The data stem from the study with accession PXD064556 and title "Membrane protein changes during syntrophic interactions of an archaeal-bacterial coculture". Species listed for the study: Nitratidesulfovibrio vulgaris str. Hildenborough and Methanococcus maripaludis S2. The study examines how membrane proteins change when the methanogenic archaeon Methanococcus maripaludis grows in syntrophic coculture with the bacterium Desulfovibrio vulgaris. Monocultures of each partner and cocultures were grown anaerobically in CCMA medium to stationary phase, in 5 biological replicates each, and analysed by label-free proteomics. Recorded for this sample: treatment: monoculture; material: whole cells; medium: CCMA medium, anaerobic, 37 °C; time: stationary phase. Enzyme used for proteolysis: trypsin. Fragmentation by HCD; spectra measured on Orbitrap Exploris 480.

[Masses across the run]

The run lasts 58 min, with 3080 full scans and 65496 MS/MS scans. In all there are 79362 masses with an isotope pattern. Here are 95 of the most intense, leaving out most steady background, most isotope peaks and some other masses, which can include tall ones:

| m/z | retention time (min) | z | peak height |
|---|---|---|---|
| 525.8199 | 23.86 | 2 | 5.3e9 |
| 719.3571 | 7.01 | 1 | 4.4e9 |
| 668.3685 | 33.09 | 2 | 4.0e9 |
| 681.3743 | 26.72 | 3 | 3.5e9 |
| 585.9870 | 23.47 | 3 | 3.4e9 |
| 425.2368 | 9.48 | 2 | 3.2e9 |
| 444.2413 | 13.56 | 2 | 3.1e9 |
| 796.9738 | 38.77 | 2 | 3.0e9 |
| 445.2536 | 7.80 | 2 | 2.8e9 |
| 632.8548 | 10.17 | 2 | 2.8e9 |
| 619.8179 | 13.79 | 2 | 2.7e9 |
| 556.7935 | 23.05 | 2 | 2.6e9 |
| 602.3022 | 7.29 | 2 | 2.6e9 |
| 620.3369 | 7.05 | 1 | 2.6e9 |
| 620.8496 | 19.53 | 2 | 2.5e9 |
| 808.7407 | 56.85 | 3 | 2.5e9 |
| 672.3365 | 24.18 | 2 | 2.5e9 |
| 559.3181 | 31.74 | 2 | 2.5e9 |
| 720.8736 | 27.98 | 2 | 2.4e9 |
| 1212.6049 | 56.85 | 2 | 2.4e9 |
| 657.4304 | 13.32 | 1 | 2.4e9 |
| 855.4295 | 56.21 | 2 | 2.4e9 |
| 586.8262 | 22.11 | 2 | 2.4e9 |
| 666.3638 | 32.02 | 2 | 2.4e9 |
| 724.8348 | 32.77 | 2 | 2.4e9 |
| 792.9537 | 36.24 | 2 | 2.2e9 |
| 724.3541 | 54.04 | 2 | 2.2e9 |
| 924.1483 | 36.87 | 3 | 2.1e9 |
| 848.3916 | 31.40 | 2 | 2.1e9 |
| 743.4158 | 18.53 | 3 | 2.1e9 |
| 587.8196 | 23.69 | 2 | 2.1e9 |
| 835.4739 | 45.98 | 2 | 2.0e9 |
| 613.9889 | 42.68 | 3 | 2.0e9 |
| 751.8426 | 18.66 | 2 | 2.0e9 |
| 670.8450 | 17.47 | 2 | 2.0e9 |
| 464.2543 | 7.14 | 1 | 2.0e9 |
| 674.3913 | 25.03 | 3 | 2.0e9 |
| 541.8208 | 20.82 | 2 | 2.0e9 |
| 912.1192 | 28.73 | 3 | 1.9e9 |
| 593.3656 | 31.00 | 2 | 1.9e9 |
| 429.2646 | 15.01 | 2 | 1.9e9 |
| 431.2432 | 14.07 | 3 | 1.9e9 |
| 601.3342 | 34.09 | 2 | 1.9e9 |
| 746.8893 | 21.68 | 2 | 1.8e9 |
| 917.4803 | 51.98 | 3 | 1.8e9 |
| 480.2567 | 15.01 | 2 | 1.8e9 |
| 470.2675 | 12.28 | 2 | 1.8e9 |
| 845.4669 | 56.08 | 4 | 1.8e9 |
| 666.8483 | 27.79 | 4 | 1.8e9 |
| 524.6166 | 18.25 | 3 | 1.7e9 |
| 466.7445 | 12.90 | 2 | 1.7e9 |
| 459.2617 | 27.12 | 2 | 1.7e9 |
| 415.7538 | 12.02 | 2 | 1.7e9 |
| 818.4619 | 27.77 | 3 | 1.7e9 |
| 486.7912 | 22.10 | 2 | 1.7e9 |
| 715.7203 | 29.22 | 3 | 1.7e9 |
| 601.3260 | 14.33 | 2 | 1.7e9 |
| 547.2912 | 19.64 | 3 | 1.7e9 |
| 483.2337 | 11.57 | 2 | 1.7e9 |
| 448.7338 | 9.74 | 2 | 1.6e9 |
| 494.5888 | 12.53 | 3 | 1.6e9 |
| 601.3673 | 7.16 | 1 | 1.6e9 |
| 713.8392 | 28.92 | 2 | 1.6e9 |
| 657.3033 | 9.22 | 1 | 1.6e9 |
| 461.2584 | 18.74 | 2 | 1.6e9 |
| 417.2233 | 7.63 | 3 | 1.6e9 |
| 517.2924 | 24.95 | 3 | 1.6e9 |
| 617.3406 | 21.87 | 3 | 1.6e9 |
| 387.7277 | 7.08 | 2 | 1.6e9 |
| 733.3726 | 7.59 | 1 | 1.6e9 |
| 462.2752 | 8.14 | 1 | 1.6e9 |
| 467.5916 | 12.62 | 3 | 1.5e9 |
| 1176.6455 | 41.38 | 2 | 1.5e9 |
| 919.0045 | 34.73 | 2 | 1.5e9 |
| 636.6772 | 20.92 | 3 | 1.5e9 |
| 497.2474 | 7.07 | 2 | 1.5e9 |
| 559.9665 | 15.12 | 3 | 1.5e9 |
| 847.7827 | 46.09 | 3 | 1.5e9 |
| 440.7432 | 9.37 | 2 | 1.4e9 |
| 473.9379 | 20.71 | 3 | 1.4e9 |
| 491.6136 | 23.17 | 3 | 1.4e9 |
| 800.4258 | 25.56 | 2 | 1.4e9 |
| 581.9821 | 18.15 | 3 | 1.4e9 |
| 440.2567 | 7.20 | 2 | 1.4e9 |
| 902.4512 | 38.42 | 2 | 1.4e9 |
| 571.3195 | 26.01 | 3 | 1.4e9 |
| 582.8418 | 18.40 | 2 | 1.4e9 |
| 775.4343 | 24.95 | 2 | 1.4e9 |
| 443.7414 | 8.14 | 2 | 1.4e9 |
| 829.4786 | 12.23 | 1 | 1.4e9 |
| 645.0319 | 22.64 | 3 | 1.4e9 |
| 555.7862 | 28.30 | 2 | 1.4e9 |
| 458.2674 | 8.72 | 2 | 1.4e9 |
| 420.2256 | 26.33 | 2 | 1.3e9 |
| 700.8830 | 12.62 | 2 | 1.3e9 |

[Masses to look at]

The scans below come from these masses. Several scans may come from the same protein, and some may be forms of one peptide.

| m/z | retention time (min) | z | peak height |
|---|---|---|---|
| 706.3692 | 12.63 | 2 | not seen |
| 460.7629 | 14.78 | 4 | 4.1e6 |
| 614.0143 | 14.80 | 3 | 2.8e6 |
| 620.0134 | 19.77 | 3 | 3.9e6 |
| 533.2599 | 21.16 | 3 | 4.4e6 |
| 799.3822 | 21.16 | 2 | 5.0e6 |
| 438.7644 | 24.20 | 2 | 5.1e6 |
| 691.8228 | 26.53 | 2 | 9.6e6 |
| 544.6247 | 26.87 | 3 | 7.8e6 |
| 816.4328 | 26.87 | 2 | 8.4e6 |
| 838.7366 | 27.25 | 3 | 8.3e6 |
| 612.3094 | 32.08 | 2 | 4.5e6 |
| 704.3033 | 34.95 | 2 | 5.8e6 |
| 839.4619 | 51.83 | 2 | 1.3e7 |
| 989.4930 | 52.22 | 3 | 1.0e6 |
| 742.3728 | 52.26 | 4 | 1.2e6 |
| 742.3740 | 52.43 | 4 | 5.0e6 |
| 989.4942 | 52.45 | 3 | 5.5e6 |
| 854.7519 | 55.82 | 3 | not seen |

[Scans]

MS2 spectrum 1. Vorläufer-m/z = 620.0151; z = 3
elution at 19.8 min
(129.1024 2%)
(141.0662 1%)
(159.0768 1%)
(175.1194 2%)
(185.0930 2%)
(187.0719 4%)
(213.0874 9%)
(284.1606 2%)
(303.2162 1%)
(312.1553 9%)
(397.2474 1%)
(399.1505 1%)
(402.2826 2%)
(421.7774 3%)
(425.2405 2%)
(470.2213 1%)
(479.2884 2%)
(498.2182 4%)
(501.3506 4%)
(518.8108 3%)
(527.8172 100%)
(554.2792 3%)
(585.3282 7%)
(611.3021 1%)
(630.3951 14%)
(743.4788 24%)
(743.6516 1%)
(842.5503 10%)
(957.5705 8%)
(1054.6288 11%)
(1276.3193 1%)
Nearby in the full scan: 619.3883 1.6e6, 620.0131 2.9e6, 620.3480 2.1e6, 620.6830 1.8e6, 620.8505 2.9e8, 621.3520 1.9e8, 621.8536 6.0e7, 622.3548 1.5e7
Assigned peaks: none
Putative peptide: unidentified
Some peaks fit a peptide that may have been co-isolated: ADPDVIEVVKR, charge 2, m/z 620.85; its peaks: y1 175.1194, b2 187.0719, y2 303.2162, b4 399.1505, y3 402.2826, b5 498.2182, y4 501.3506, b6 611.3021, y5 630.3951, y6 743.4788, y7 842.5503, y8 957.5705, y9 1054.6288

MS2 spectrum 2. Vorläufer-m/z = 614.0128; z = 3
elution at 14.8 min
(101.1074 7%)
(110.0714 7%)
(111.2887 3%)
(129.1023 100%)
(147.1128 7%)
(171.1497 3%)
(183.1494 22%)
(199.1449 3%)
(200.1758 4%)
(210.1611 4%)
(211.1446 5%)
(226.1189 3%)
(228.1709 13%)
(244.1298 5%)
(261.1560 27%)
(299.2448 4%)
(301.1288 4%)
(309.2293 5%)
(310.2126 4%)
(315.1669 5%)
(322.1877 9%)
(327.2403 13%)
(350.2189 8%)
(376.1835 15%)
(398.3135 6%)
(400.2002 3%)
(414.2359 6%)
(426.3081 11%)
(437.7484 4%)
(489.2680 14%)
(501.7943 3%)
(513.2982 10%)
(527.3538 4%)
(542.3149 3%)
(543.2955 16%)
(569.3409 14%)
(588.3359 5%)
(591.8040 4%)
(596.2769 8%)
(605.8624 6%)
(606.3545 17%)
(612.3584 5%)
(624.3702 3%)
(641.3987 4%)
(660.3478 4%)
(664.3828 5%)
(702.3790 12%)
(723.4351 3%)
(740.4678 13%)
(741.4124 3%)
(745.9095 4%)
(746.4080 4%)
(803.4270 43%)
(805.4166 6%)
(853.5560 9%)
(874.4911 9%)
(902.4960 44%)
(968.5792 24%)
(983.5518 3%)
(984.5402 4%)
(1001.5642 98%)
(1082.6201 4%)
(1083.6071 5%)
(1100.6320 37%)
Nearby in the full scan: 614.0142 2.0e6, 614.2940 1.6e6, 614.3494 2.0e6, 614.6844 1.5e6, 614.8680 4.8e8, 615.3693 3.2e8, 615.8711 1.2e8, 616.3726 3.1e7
Assigned peaks:
- 543.2955: y14+++
- 569.3409: y5
- 874.4911: y8
- 350.2189: b3
- 110.0714: imm(H)
- 101.1074: imm(K)
- 664.3828: y12++
- 746.4080: y13++ iso1
- 745.9095: y13++
- 437.7484: y8++
- 501.7943: y9++
Putative peptide: LVHYVPEKPAHPSIPR 90%
Source protein: UPF0425 pyridoxal phosphate-dependent protein MMP0002 (MMP0002, Q6M1B4)
Apparently also in the isolation window: KVVVTNVIDNK, charge 2, m/z 614.87; its peaks: y1 147.1128, b2 228.1709, y2 261.1560, b3 327.2403, y3 376.1835, b4 426.3081, y4 489.2680, b5 527.3538, y5 588.3359, b6 641.3987, y6 702.3790, b7 740.4678, y7 803.4270, b8 853.5560, y8 902.4960, b9 968.5792, y9 1001.5642, b10 1082.6201, y10 1100.6320

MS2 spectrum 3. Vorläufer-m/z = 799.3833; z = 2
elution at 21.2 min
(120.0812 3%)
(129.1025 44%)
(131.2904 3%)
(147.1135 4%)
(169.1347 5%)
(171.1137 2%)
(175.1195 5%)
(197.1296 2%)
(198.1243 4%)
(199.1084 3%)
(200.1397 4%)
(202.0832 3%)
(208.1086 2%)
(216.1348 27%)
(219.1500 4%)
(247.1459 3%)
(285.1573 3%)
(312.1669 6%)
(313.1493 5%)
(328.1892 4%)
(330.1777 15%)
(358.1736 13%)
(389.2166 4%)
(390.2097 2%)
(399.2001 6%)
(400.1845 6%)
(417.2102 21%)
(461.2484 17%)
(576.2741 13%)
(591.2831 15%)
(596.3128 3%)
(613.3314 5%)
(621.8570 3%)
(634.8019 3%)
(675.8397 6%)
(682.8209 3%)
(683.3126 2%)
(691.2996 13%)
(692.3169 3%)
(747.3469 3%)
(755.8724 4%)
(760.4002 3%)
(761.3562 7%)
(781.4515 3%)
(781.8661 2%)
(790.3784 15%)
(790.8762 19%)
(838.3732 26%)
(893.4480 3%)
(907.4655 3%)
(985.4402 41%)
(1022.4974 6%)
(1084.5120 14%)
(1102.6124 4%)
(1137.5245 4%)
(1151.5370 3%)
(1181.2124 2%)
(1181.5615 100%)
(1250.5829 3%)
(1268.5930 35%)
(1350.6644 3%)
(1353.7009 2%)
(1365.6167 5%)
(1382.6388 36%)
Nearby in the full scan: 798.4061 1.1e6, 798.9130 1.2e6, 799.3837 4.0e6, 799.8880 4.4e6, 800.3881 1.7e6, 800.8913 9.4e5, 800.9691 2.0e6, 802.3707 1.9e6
Assigned peaks:
- 1181.5615: y11
- 985.4402: y9
- 1382.6388: y13
- 1268.5930: y12
- 216.1348: b2
- 838.3732: y8
- 417.2102: b4
- 790.8762: precursor-NH3++
- 461.2484: y5
- 330.1777: b3
- 790.3784: precursor-H2O++
- 591.2831: y11++
- 1084.5120: y10
- 576.2741: y6
- 691.2996: y7
- 312.1669: b3-H2O
- 400.1845: b4-NH3
- 399.2001: b4-H2O
- 1022.4974: b9
- 175.1195: y1
- 169.1347: int PV-CO
- 613.3314: b6
- 313.1493: b3-NH3
- 1365.6167: y13-NH3
- 755.8724: y14++
- 198.1243: b2-H2O
- 219.1500: int VF-CO
- 389.2166: a4
- 1137.5245: b10
- 760.4002: b7
- 634.8019: y12++
- 907.4655: b8
- 202.0832: int NS
- 682.8209: y13-H2O++
- 1250.5829: y12-H2O
- 120.0812: imm(F)
- 199.1084: b2-NH3
- 247.1459: int VF
- 197.1296: int PV
- 683.3126: y13-NH3++
- 390.2097: y4
Putative peptide: SKNSPVFFDDASGAR 99%
Source protein: UPF0425 pyridoxal phosphate-dependent protein MMP0002 (MMP0002, Q6M1B4)

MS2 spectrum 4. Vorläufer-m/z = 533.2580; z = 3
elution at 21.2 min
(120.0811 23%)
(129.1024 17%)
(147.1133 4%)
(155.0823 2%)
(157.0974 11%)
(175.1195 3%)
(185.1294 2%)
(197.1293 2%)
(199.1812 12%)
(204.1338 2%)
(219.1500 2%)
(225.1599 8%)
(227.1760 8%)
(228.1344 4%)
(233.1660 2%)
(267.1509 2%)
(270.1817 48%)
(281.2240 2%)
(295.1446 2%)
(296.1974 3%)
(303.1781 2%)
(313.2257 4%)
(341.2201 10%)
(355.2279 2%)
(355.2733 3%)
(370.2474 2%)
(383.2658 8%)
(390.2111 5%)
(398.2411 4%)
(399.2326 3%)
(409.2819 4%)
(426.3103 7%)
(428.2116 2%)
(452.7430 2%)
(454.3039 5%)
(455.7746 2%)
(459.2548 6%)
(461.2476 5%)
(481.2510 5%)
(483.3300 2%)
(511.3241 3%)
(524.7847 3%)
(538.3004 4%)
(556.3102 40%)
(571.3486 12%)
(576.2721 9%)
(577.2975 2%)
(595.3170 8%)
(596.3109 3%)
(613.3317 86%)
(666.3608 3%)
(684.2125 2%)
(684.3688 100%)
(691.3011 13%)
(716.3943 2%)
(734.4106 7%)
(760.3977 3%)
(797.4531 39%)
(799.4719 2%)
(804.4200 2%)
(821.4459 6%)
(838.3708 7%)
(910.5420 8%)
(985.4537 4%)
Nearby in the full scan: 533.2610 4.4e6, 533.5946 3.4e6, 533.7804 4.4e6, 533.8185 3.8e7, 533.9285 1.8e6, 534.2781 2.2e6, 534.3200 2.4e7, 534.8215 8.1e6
Same neutral mass as scan 3, in a different charge state and at about the same time. Shared peaks include that scan's b6, b7, y1, y4, y5, y6, y7 and y8.
Assigned peaks:
- 613.3317: b6
- 120.0811: imm(F)
- 691.3011: y7
- 576.2721: y6
- 595.3170: b6-H2O
- 838.3708: y8
- 461.2476: y5
- 390.2111: y4
- 760.3977: b7
- 175.1195: y1
- 596.3109: b6-NH3
- 303.1781: y3
Putative peptide: SKNSPVFFDDASGAR 99%
Source protein: UPF0425 pyridoxal phosphate-dependent protein MMP0002 (MMP0002, Q6M1B4)

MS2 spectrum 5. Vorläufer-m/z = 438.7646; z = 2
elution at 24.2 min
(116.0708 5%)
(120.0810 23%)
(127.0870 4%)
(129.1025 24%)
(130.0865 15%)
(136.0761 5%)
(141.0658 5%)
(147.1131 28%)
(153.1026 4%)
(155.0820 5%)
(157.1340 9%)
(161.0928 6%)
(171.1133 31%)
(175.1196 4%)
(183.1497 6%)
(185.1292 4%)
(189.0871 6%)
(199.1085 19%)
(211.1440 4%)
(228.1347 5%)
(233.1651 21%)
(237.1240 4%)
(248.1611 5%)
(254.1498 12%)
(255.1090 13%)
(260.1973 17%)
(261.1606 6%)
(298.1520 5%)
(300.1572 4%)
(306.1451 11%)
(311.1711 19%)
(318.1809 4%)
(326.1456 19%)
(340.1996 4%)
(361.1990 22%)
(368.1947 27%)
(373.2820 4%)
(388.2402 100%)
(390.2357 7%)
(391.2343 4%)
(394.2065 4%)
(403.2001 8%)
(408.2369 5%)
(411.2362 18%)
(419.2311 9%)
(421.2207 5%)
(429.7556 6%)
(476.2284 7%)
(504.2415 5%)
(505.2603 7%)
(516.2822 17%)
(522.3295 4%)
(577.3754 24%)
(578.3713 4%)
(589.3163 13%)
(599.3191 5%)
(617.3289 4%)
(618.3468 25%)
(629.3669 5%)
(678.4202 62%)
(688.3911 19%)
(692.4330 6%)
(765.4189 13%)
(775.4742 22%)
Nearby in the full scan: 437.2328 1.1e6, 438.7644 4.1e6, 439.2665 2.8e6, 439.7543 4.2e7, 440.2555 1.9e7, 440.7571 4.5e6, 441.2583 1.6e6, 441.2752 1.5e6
Assigned peaks:
- 388.2402: y7++
- 678.4202: y6
- 171.1133: a2
- 147.1131: y1
- 129.1025: y1-H2O
- 577.3754: y5
- 120.0810: imm(F)
- 775.4742: y7
- 233.1651: int FI-CO
- 199.1085: b2
- 516.2822: int PTGFI
- 260.1973: y2
- 130.0865: y1-NH3
- 306.1451: int TGF
- 419.2311: int TGFI
- 403.2001: int PTGF
- 261.1606: int FI
- 429.7556: precursor-H2O++
- 629.3669: int PTGFII
- 504.2415: b5
- 599.3191: b6-H2O
- 617.3289: b6
- 300.1572: b3
- 373.2820: y3
- 318.1809: int GFI
Putative peptide: TPTGFIIK 99%
Source protein: UPF0425 pyridoxal phosphate-dependent protein MMP0002 (MMP0002, Q6M1B4)

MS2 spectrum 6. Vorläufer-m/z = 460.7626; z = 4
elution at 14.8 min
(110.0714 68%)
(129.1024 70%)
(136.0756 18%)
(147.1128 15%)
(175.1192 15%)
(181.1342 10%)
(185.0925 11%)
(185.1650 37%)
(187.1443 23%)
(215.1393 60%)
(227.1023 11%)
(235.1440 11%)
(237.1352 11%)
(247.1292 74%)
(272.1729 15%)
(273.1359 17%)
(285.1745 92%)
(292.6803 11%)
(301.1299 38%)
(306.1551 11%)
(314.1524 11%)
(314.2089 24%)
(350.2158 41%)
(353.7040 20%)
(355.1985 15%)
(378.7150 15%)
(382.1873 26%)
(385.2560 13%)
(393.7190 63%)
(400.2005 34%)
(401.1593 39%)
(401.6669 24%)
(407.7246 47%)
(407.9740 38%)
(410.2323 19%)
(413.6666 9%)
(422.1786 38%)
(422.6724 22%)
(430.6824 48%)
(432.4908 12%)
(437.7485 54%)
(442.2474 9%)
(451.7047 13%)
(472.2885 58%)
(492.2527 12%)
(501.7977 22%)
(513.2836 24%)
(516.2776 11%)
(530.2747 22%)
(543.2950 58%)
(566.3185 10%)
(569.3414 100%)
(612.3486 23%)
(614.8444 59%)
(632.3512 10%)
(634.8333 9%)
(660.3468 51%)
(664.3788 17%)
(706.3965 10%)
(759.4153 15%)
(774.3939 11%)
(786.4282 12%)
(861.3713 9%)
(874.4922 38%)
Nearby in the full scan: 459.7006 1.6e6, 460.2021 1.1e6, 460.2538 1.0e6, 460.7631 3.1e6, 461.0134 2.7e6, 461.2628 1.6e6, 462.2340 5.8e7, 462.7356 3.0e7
The same neutral mass as scan 2, at another charge and at about the same time. Recurring here: scan 2's b3, y5, y8, y8++, y9++, y12++ and y14+++.
Assigned peaks:
- 569.3414: y5
- 285.1745: y5++
- 110.0714: imm(H)
- 614.8444: y11++
- 543.2950: y14+++
- 472.2885: y4
- 437.7485: y8++
- 660.3468: int PEKPAH
- 407.7246: y14++++
- 350.2158: b3
- 407.9740: y14++++ iso1
- 301.1299: int HY
- 874.4922: y8
- 185.1650: a2
- 400.2005: int VHY
- 513.2836: b4
- 612.3486: b5
- 501.7977: y9++
- 353.7040: y6++
- 410.2323: y11+++
- 136.0756: imm(Y)
- 273.1359: int HY-CO
- 664.3788: y12++
- 355.1985: int PEK
- 175.1192: y1
- 272.1729: y2
- 385.2560: y3
- 432.4908: y15++++
- 237.1352: int VH
- 185.0925: int PS
- 306.1551: int PAH
- 227.1023: int PE
- 566.3185: y10++
- 706.3965: y6
Putative peptide: LVHYVPEKPAHPSIPR 99%
Source protein: UPF0425 pyridoxal phosphate-dependent protein MMP0002 (MMP0002, Q6M1B4)

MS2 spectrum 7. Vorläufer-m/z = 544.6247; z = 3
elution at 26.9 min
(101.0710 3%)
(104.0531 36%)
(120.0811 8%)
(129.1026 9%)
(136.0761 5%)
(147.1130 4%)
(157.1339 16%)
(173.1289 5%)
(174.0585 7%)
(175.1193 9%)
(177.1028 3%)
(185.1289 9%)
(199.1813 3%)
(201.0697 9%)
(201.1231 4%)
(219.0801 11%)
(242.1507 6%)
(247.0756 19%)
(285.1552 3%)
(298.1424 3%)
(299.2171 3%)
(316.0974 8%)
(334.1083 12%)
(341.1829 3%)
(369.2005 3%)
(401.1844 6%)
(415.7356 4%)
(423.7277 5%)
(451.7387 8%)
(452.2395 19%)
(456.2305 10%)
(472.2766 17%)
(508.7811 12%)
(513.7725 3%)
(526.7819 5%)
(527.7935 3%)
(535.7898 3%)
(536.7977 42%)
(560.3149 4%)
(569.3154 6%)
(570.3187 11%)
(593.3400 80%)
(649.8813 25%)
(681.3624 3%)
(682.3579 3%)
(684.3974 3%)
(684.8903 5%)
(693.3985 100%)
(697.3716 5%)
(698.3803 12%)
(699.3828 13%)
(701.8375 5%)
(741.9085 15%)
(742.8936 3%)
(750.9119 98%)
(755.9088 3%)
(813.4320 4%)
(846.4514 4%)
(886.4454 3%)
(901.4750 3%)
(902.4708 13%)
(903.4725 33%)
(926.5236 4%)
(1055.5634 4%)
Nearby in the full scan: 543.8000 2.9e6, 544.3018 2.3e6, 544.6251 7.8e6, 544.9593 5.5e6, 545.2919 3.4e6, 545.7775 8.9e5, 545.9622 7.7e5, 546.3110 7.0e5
Assigned peaks:
- 693.3985: y12++
- 750.9119: y13++
- 593.3400: y10++
- 536.7977: y9++
- 104.0531: imm(M)
- 649.8813: y11++
- 247.0756: b2
- 472.2766: y8++
- 741.9085: y13-H2O++
- 334.1083: b3
- 219.0801: a2
- 175.1193: y1
- 316.0974: b3-H2O
- 173.1289: int SL-CO
- 684.8903: y12-NH3++
- 1055.5634: y9-NH3
- 415.7356: y7++
- 926.5236: y8-NH3
- 813.4320: y7-NH3
- 560.3149: y5
- 201.1231: int SL
- 684.3974: y12-H2O++
- 527.7935: y9-H2O++
Putative peptide: MDSLLELNRVNTAR 99%
Source protein: UPF0425 pyridoxal phosphate-dependent protein MMP0002 (MMP0002, Q6M1B4)

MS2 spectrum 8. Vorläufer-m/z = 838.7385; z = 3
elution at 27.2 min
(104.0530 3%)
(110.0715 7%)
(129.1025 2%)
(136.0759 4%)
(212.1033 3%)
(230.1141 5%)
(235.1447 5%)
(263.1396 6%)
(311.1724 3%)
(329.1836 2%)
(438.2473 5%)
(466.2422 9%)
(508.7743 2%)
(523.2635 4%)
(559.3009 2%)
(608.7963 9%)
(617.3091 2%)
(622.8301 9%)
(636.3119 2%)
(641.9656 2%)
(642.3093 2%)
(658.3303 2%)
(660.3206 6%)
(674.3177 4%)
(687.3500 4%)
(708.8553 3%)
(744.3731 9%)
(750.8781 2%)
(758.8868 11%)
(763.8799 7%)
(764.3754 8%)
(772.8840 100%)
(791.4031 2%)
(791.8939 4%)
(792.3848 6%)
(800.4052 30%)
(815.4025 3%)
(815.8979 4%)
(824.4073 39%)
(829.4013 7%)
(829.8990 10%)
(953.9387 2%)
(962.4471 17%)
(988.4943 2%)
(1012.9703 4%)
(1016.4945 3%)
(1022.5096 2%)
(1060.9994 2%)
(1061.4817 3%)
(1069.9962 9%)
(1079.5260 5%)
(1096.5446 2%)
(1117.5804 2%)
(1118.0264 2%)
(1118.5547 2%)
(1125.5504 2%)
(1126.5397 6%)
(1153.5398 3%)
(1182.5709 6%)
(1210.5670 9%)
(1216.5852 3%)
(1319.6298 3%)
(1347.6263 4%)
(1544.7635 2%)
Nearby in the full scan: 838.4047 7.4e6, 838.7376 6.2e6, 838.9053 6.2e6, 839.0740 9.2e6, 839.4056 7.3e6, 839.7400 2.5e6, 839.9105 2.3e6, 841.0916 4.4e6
Assigned peaks: none
Putative peptide: no reliable match

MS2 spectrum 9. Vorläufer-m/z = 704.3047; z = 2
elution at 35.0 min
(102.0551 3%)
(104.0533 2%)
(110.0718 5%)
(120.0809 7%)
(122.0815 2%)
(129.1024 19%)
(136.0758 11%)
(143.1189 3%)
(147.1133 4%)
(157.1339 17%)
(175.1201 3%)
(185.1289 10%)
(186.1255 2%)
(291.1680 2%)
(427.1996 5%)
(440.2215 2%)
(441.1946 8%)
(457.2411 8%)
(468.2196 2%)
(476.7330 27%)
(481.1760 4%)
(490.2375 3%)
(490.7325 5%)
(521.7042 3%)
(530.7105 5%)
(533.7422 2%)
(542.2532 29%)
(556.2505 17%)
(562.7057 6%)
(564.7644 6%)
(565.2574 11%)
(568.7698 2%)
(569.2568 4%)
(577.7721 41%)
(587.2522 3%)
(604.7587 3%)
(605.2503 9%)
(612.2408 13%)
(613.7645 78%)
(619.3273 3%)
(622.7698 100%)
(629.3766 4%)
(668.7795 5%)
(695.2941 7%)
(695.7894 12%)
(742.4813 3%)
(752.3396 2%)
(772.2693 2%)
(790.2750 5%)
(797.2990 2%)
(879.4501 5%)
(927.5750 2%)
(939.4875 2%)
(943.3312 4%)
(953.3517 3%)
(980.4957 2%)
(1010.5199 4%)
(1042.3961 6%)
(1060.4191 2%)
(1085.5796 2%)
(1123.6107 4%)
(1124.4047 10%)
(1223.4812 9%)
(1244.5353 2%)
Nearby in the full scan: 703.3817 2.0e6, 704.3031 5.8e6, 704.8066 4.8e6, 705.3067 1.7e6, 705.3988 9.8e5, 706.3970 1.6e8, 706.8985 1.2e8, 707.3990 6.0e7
Assigned peaks: none
Putative peptide: unidentified

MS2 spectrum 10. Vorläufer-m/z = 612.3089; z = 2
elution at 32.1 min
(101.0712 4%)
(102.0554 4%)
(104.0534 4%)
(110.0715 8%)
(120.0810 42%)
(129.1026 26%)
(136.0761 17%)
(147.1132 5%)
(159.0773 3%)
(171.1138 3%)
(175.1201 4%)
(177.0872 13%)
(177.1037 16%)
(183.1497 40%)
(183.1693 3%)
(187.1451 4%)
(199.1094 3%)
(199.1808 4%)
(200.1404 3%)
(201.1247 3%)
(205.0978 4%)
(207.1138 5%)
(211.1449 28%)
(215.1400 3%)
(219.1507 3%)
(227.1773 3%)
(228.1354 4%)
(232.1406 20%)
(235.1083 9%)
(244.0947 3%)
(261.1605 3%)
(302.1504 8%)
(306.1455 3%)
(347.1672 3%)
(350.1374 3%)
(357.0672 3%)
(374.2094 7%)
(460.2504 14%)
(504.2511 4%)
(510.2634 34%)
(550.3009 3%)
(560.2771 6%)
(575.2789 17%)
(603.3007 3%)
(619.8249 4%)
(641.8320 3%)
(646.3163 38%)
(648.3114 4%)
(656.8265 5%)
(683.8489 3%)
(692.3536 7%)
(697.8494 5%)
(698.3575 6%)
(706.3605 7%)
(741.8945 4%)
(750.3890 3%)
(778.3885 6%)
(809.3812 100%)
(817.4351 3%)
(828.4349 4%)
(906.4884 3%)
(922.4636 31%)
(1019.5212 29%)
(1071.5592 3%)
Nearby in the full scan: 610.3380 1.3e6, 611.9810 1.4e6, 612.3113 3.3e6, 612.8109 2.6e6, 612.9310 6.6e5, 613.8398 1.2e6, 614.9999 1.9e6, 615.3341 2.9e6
Assigned peaks:
- 809.3812: y7
- 120.0810: imm(F)
- 183.1497: int PL-CO
- 646.3163: y6
- 510.2634: y9++
- 922.4636: y8
- 1019.5212: y9
- 211.1449: int PL
- 232.1406: y2
- 136.0761: imm(Y)
- 575.2789: y5
- 177.1037: a2
- 460.2504: y4
- 235.1083: int YA
- 302.1504: b3
- 374.2094: int PLY
- 207.1138: int YA-CO
- 205.0978: b2
- 175.1201: y1
- 603.3007: precursor-H2O++
- 350.1374: int YAD
- 347.1672: y3
Putative peptide: GFPLYADIDGR 99%
Source protein: Conserved hypothetical archaeal protein (MMP1112, Q6LY79)

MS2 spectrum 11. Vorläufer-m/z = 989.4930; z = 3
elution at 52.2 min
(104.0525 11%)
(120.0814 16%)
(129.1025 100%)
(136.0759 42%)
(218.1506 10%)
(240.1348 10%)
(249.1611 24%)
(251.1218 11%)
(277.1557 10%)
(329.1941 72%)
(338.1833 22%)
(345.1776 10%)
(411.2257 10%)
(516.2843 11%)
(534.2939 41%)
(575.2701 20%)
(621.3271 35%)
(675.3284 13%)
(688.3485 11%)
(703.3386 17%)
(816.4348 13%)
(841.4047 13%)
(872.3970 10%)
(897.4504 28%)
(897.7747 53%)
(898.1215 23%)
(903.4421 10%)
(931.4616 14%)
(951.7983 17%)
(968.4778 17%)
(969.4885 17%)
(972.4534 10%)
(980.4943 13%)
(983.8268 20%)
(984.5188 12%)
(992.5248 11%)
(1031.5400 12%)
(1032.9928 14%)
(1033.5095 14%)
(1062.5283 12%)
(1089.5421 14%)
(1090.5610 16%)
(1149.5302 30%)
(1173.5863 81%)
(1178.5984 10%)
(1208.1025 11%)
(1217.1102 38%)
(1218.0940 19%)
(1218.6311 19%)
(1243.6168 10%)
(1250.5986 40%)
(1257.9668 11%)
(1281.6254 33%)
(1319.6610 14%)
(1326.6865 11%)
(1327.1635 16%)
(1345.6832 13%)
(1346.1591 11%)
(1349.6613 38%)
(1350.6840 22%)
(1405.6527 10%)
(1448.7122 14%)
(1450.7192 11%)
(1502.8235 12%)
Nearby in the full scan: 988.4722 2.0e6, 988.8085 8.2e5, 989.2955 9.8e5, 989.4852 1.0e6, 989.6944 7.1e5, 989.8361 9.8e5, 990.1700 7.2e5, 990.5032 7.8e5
Assigned peaks:
- 1173.5863: y22++
- 329.1941: y3
- 136.0759: imm(Y)
- 534.2939: b4
- 1250.5986: y11
- 1217.1102: y23++
- 1349.6613: y12
- 621.3271: b5
- 1281.6254: y24++
- 1149.5302: y10
- 897.4504: y25+++
- 249.1611: a2
- 575.2701: y5
- 983.8268: precursor-NH3+++
- 951.7983: y26+++
- 703.3386: b13++
- 968.4778: y18++
- 1089.5421: y20++
- 1032.9928: y19++
- 1448.7122: y13
- 931.4616: y8
- 1319.6610: b24++
- 675.3284: y12++
- 816.4348: y7
- 1345.6832: y25++
- 1031.5400: b9
- 516.2843: b9++
- 688.3485: y6
- 104.0525: imm(M)
- 1208.1025: y23-H2O++
- 411.2257: int PALE
- 345.1776: int KES
- 1405.6527: b13
- 277.1557: b2
Putative peptide: LYKESPALEMGADLVVTSMDKLMDGPR 99%
Source protein: UPF0425 pyridoxal phosphate-dependent protein MMP0002 (MMP0002, Q6M1B4)

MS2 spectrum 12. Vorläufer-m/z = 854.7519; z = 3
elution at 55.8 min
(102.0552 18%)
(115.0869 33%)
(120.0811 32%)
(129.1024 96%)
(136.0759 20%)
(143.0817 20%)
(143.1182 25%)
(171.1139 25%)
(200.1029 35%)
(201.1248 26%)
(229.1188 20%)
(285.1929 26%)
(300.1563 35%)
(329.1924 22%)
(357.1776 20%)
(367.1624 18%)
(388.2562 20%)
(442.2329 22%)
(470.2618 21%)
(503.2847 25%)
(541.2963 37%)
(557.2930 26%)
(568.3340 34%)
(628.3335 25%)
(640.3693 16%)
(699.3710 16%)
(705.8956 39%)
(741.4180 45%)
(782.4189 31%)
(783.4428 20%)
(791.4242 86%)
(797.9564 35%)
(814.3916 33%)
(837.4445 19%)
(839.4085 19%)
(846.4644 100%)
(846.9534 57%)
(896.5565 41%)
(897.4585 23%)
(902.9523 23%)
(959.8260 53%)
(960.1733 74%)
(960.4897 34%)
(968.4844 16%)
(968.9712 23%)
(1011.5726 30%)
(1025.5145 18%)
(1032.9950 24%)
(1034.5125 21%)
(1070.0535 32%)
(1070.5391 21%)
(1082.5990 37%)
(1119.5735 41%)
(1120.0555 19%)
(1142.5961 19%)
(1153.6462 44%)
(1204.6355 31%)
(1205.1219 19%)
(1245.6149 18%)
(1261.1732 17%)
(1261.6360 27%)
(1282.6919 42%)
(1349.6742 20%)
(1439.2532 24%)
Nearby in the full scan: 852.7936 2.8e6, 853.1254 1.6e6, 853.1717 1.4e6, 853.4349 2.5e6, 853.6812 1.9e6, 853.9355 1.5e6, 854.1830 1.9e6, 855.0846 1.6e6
Relative to scan 11, the neutral mass is about 404.22 Da lighter. Shared peaks include that scan's y3, y12, y18++ and y19++.
Assigned peaks:
- 1032.9950: y19++
- 902.9523: y17++
- 329.1924: y3
- 1349.6742: y12
- 367.1624: b4-H2O
- 102.0552: a1
- 968.4844: y18++
Putative peptide: ESPALEMGADLVVTSMDKLMDGPR 60%
Source protein: UPF0425 pyridoxal phosphate-dependent protein MMP0002 (MMP0002, Q6M1B4), if the peptide is right

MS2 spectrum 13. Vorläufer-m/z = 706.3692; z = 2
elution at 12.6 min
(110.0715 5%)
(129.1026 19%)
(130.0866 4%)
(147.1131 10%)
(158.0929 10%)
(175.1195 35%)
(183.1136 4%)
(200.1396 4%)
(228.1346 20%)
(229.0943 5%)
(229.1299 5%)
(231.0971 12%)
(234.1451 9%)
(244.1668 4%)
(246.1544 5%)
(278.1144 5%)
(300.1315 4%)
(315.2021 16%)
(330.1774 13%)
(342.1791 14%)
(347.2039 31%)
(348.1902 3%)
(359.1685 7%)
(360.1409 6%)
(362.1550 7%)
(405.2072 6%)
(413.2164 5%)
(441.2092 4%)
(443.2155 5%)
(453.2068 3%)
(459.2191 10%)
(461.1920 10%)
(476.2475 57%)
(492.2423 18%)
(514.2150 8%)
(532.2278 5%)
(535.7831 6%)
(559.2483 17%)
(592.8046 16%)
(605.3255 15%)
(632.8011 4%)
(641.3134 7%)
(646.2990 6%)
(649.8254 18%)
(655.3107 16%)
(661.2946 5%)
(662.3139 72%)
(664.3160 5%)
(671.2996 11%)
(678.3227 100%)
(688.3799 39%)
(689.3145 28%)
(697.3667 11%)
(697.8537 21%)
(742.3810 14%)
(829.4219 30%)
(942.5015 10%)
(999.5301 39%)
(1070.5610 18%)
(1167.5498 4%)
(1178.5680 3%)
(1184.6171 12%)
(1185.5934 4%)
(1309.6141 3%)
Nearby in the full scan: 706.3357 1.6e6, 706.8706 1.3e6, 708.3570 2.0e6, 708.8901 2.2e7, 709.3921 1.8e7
Assigned peaks:
- 999.5301: y10
- 829.4219: y8
- 697.8537: precursor-NH3++
- 228.1346: b2
- 129.1026: y1-H2O
- 492.2423: y5
- 649.8254: y13++
- 1070.5610: y11
- 592.8046: y12++
- 605.3255: y6
- 742.3810: y7
- 342.1791: b3
- 330.1774: y3-H2O
- 1184.6171: y12
- 697.3667: precursor-H2O++
- 942.5015: y9
- 147.1131: y1
- 234.1451: y2
- 641.3134: y13-NH3++
- 535.7831: y11++
- 405.2072: y4
- 110.0715: imm(H)
- 413.2164: b4
- 200.1396: a2
- 130.0866: y1-NH3
- 300.1315: int NNA
- 453.2068: b5-NH3
- 348.1902: y3
Putative peptide: LNNAGLSHLSGNSK 99%
Source protein: UPF0425 pyridoxal phosphate-dependent protein MMP0002 (MMP0002, Q6M1B4)

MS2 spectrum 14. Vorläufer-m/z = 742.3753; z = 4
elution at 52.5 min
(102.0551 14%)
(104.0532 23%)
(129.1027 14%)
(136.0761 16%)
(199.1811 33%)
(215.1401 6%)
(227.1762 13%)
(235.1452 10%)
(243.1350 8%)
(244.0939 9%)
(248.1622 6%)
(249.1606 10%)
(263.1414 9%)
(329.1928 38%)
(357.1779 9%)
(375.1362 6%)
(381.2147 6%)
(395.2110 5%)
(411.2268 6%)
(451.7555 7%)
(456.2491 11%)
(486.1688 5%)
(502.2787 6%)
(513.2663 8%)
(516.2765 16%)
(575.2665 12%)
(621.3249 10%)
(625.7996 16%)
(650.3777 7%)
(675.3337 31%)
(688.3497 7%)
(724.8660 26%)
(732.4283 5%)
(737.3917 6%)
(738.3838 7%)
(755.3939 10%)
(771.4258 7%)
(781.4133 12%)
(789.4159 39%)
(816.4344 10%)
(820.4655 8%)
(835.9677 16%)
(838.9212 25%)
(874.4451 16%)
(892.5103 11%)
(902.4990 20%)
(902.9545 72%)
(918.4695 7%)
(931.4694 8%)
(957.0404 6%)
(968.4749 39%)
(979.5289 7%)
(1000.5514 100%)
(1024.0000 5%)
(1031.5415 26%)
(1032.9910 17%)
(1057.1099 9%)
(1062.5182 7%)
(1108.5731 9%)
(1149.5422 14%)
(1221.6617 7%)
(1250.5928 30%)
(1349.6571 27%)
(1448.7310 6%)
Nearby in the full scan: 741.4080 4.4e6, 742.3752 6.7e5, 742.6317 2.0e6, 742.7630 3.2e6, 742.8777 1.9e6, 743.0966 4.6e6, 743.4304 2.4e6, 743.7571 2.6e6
Same neutral mass as scan 11, in a different charge state and at about the same time. The peaks in common include scan 11's y8, y10, y11, y12, y12++, y13, y18++ and y19++.
Assigned peaks:
- 902.9545: y17++
- 968.4749: y18++
- 789.4159: b7
- 329.1928: y3
- 675.3337: y12++
- 1250.5928: y11
- 1349.6571: y12
- 724.8660: y13++
- 1031.5415: b9
- 838.9212: y15++
- 104.0532: imm(M)
- 902.4990: b8
- 1032.9910: y19++
- 516.2765: b9++
- 136.0761: imm(Y)
- 625.7996: y11++
- 874.4451: y16++
- 102.0551: imm(E)
- 1149.5422: y10
- 781.4133: y14++
- 575.2665: y5
- 249.1606: a2
- 816.4344: y7
- 621.3249: b5
- 244.0939: int GAD
- 357.1779: int GADL
- 931.4694: y8
- 243.1350: int LE
- 1062.5182: y9
- 688.3497: y6
- 451.7555: b8++
- 411.2268: int PALE
- 215.1401: int LE-CO
- 375.1362: int MGAD
- 1448.7310: y13
- 395.2110: b7++
- 1024.0000: y19-H2O++
Putative peptide: LYKESPALEMGADLVVTSMDKLMDGPR 99%
Source protein: UPF0425 pyridoxal phosphate-dependent protein MMP0002 (MMP0002, Q6M1B4)

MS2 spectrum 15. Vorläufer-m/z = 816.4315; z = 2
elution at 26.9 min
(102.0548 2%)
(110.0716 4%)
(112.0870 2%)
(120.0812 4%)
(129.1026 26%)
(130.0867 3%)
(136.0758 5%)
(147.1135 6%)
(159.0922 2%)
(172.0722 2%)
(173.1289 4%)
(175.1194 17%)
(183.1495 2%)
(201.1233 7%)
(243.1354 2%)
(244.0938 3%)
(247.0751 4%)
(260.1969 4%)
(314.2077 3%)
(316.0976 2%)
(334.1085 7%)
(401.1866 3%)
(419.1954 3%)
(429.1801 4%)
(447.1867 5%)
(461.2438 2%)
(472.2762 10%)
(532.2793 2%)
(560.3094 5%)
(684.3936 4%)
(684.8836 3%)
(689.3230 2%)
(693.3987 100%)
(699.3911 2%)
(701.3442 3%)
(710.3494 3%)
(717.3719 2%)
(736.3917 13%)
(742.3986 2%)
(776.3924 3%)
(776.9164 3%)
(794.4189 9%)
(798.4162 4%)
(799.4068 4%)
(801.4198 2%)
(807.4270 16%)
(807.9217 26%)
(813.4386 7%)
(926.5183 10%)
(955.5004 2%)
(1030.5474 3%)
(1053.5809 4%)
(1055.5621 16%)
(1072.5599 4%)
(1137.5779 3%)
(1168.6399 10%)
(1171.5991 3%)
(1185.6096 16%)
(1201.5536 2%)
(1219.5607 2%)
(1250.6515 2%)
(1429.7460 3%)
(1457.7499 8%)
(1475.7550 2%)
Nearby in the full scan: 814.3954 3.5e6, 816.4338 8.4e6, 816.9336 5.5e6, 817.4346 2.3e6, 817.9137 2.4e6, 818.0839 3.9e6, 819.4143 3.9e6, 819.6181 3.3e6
Same neutral mass as scan 7, at another charge and at about the same time. The peaks in common include scan 7's b2, b3, y1, y5, y8++ and y12++.
Assigned peaks:
- 693.3987: y12++
- 807.9217: precursor-NH3++
- 175.1194: y1
- 807.4270: precursor-H2O++
- 1055.5621: y9-NH3
- 1168.6399: y10-NH3
- 926.5183: y8-NH3
- 472.2762: y8++
- 1457.7499: b13
- 813.4386: y7-NH3
- 334.1085: b3
- 201.1233: int SL
- 447.1867: b4
- 560.3094: y5
- 173.1289: int SL-CO
- 1072.5599: b9
- 247.0751: b2
- 429.1801: b4-H2O
- 684.3936: y12-H2O++
- 1429.7460: a13
- 684.8836: y12-NH3++
- 314.2077: int SLL
- 419.1954: a4
- 1171.5991: b10
- 102.0548: imm(E)
- 316.0976: b3-H2O
- 243.1354: int LE
- 699.3911: y6-NH3
- 689.3230: b6
- 461.2438: y4
- 112.0870: imm(R-NH3)
- 742.3986: y13-NH3++
Putative peptide: MDSLLELNRVNTAR 99%
Source protein: UPF0425 pyridoxal phosphate-dependent protein MMP0002 (MMP0002, Q6M1B4)

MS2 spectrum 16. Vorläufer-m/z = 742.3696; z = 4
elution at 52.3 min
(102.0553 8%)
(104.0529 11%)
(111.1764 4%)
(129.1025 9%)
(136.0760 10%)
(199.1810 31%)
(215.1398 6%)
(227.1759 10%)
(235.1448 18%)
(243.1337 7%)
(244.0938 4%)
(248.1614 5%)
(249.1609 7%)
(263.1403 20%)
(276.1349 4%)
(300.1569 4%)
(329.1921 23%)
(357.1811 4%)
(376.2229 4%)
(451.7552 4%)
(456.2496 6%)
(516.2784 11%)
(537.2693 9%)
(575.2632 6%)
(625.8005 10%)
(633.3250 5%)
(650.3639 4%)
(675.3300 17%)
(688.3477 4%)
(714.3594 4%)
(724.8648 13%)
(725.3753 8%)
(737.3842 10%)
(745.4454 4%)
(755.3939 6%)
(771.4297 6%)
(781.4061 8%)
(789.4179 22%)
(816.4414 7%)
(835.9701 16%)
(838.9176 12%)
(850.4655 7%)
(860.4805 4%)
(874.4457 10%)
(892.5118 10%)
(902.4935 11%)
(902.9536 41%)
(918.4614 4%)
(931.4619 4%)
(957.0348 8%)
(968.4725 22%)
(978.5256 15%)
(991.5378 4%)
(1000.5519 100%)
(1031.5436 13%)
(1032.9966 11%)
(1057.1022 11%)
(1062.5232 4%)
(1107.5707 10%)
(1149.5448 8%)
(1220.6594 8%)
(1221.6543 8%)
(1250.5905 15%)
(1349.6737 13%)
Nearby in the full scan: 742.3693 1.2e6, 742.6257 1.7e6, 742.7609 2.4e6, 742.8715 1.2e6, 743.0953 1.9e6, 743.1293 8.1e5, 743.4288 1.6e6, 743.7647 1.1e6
The same neutral mass as scan 11, at another charge and at about the same time. Shared peaks include scan 11's y7, y8, y10, y11, y12, y12++, y18++ and y19++.
Assigned peaks:
- 902.9536: y17++
- 329.1921: y3
- 968.4725: y18++
- 789.4179: b7
- 675.3300: y12++
- 1250.5905: y11
- 1031.5436: b9
- 1349.6737: y12
- 724.8648: y13++
- 838.9176: y15++
- 902.4935: b8
- 516.2784: b9++
- 104.0529: imm(M)
- 1032.9966: y19++
- 136.0760: imm(Y)
- 625.8005: y11++
- 874.4457: y16++
- 1149.5448: y10
- 102.0553: imm(E)
- 781.4061: y14++
- 249.1609: a2
- 243.1337: int LE
- 816.4414: y7
- 215.1398: int LE-CO
- 575.2632: y5
- 931.4619: y8
- 1062.5232: y9
- 357.1811: int GADL
- 451.7552: b8++
- 300.1569: int ADL
- 244.0938: int GAD
- 688.3477: y6
Putative peptide: LYKESPALEMGADLVVTSMDKLMDGPR 90%
Source protein: UPF0425 pyridoxal phosphate-dependent protein MMP0002 (MMP0002, Q6M1B4)

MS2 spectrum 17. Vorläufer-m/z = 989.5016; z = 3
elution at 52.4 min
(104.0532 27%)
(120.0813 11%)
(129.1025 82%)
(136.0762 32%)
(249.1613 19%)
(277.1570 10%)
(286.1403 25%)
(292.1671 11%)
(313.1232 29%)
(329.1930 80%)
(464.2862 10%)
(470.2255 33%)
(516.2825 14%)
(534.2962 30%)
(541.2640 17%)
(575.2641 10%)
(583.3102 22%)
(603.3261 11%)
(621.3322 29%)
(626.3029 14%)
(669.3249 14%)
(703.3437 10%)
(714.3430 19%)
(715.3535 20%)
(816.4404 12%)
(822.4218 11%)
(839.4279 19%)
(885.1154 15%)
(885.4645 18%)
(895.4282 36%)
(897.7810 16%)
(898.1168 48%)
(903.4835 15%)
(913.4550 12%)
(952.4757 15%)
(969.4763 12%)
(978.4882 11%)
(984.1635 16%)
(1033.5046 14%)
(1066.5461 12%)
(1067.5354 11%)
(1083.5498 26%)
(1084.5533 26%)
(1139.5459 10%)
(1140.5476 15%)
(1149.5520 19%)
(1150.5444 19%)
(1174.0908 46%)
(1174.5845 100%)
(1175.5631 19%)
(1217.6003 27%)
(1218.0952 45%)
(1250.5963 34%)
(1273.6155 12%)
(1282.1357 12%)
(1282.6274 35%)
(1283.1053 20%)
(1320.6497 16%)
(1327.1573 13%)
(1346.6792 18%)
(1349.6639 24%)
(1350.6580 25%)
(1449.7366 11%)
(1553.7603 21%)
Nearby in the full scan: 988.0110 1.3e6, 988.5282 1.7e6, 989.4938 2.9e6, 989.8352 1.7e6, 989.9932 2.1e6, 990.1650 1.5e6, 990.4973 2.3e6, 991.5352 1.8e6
Same neutral mass as scan 14, at another charge and at about the same time. The peaks in common include that scan's b5, b9++, y3, y5, y7, y10, y11 and y12.
Assigned peaks:
- 329.1930: y3
- 1250.5963: y11
- 136.0762: imm(Y)
- 534.2962: b4
- 621.3322: b5
- 104.0532: imm(M)
- 1350.6580: y12 iso1
- 1349.6639: y12
- 1149.5520: y10
- 249.1613: a2
- 516.2825: b9++
- 816.4404: y7
- 913.4550: y8-H2O
- 1273.6155: b12-NH3
- 603.3261: b5-H2O
- 575.2641: y5
- 703.3437: b13++
- 277.1570: b2
Putative peptide: LYKESPALEMGADLVVTSMDKLMDGPR 90%
Source protein: UPF0425 pyridoxal phosphate-dependent protein MMP0002 (MMP0002, Q6M1B4)

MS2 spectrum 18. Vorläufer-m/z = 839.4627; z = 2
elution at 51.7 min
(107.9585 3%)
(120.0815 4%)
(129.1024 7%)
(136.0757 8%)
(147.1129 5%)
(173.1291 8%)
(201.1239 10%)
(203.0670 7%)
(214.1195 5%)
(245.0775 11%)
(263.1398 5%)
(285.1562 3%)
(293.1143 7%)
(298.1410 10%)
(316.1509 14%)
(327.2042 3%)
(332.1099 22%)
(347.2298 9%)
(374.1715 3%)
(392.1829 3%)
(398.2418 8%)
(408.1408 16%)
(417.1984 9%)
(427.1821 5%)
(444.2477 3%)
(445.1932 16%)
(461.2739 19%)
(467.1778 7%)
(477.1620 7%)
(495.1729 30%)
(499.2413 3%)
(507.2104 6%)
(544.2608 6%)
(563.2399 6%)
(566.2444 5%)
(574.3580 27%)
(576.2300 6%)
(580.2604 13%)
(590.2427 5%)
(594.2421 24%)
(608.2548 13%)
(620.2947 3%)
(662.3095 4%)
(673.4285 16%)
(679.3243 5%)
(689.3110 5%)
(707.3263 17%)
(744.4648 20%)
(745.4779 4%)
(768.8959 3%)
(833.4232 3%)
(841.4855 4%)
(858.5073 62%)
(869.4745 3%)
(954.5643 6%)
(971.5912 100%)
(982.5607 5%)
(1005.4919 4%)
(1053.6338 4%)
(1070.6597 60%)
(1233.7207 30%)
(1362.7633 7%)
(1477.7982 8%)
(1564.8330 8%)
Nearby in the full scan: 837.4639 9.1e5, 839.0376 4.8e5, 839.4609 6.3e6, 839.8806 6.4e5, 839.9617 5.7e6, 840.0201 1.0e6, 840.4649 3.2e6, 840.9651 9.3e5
Assigned peaks:
- 971.5912: y9
- 858.5073: y8
- 1070.6597: y10
- 495.1729: int SDEY
- 1233.7207: y11
- 574.3580: y5
- 332.1099: int SDE
- 744.4648: y7
- 461.2739: y4
- 707.3263: b6
- 445.1932: b4
- 673.4285: y6
- 408.1408: int DEY
- 316.1509: b3
- 608.2548: b5
- 580.2604: a5
- 245.0775: int DE
- 298.1410: b3-H2O
- 201.1239: b2
- 347.2298: y3
- 417.1984: a4
- 1477.7982: y13
- 136.0757: imm(Y)
- 398.2418: int VINA
- 1564.8330: y14
- 173.1291: a2
- 129.1024: y1-H2O
- 293.1143: int EY
- 1362.7633: y12
- 203.0670: int SD
- 507.2104: int DEYV
- 954.5643: y9-NH3
- 427.1821: b4-H2O
- 689.3110: b6-H2O
- 263.1398: int YV
- 147.1129: y1
- 590.2427: b5-H2O
- 841.4855: y8-NH3
- 1005.4919: b9
- 1053.6338: y10-NH3
- 374.1715: int EYV-H2O
- 392.1829: int EYV
- 444.2477: y4-NH3
- 285.1562: int NAV
- 327.2042: int VIN
Putative peptide: ISDEYVINAVLNSLK 99%
Source protein: UPF0425 pyridoxal phosphate-dependent protein MMP0002 (MMP0002, Q6M1B4)

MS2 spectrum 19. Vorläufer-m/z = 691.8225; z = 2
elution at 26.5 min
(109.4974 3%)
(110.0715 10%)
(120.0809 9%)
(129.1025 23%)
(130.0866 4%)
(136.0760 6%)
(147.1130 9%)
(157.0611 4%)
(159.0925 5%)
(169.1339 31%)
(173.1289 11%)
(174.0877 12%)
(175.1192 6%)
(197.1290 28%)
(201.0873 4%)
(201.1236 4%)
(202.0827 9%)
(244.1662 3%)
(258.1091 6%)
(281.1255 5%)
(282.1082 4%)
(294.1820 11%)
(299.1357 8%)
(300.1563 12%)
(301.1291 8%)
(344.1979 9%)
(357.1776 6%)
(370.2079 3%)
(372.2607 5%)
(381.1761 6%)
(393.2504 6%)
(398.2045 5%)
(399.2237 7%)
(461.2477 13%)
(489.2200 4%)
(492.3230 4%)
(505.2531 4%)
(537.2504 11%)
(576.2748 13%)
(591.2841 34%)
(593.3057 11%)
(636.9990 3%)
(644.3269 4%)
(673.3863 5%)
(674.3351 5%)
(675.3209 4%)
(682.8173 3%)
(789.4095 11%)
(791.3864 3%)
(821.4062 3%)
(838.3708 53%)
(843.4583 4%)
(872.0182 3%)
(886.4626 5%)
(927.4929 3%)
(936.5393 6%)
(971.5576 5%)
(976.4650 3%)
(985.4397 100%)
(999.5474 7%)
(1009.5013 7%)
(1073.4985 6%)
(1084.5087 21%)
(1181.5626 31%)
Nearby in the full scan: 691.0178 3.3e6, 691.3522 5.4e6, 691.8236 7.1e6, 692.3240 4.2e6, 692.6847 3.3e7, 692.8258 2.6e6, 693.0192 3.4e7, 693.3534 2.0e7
Compared with scan 3, the neutral mass is about 215.12 Da lighter. The peaks in common include that scan's y1, y5, y6, y8, y9, y10, y11 and y11++. Shifted by that mass: scan 3's b4 to 202.0827 (b2 here), b6 to 398.2045 (b4 here).
Assigned peaks:
- 985.4397: y9
- 838.3708: y8
- 591.2841: y11++
- 169.1339: int PV-CO
- 1181.5626: y11
- 197.1290: int PV
- 1084.5087: y10
- 461.2477: y5
- 576.2748: y6
- 174.0877: a2
- 344.1979: int PVF
- 202.0827: b2
- 120.0809: imm(F)
- 299.1357: b3
- 381.1761: b4-NH3
- 175.1192: y1
- 674.3351: b6-H2O
- 398.2045: b4
- 281.1255: b3-H2O
- 675.3209: b6-NH3
- 282.1082: b3-NH3
- 682.8173: precursor-H2O++
- 370.2079: a4
Putative peptide: NSPVFFDDASGAR 99%
Source protein: UPF0425 pyridoxal phosphate-dependent protein MMP0002 (MMP0002, Q6M1B4)

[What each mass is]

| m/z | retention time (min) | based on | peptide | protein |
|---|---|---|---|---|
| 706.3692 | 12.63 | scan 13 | LNNAGLSHLSGNSK | MMP0002 |
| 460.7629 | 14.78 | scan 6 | LVHYVPEKPAHPSIPR | MMP0002 |
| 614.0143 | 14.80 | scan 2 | LVHYVPEKPAHPSIPR | MMP0002 |
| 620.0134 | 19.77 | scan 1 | unknown | - |
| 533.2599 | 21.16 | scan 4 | SKNSPVFFDDASGAR | MMP0002 |
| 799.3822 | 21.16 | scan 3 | SKNSPVFFDDASGAR | MMP0002 |
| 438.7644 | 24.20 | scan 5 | TPTGFIIK | MMP0002 |
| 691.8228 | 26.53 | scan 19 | NSPVFFDDASGAR | MMP0002 |
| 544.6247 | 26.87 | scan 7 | MDSLLELNRVNTAR | MMP0002 |
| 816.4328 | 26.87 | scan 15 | MDSLLELNRVNTAR | MMP0002 |
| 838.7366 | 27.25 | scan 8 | unknown | - |
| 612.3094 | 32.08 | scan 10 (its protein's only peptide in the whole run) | GFPLYADIDGR | Conserved hypothetical archaeal protein (Q6LY79) (rests on one peptide) |
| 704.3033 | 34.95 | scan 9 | unknown | - |
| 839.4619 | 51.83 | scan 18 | ISDEYVINAVLNSLK | MMP0002 |
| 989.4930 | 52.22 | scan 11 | LYKESPALEMGADLVVTSMDKLMDGPR | MMP0002 |
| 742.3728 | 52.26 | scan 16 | LYKESPALEMGADLVVTSMDKLMDGPR | MMP0002 |
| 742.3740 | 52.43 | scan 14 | LYKESPALEMGADLVVTSMDKLMDGPR | MMP0002 |
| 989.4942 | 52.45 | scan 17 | LYKESPALEMGADLVVTSMDKLMDGPR | MMP0002 |
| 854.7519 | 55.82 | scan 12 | ESPALEMGADLVVTSMDKLMDGPR (uncertain) | MMP0002, if the peptide is right |

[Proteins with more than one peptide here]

- Scans 2, 3, 4, 5, 6, 7, 11, 13, 14, 15, 16, 17, 18 and 19: 8 peptides of UPF0425 pyridoxal phosphate-dependent protein MMP0002 (MMP0002, Q6M1B4). These scans cover residues 1-14, 62-75, 103-118, 172-186, 190-216, 286-293 and 340-354 of its 354 residues. Scan 12 may belong here too.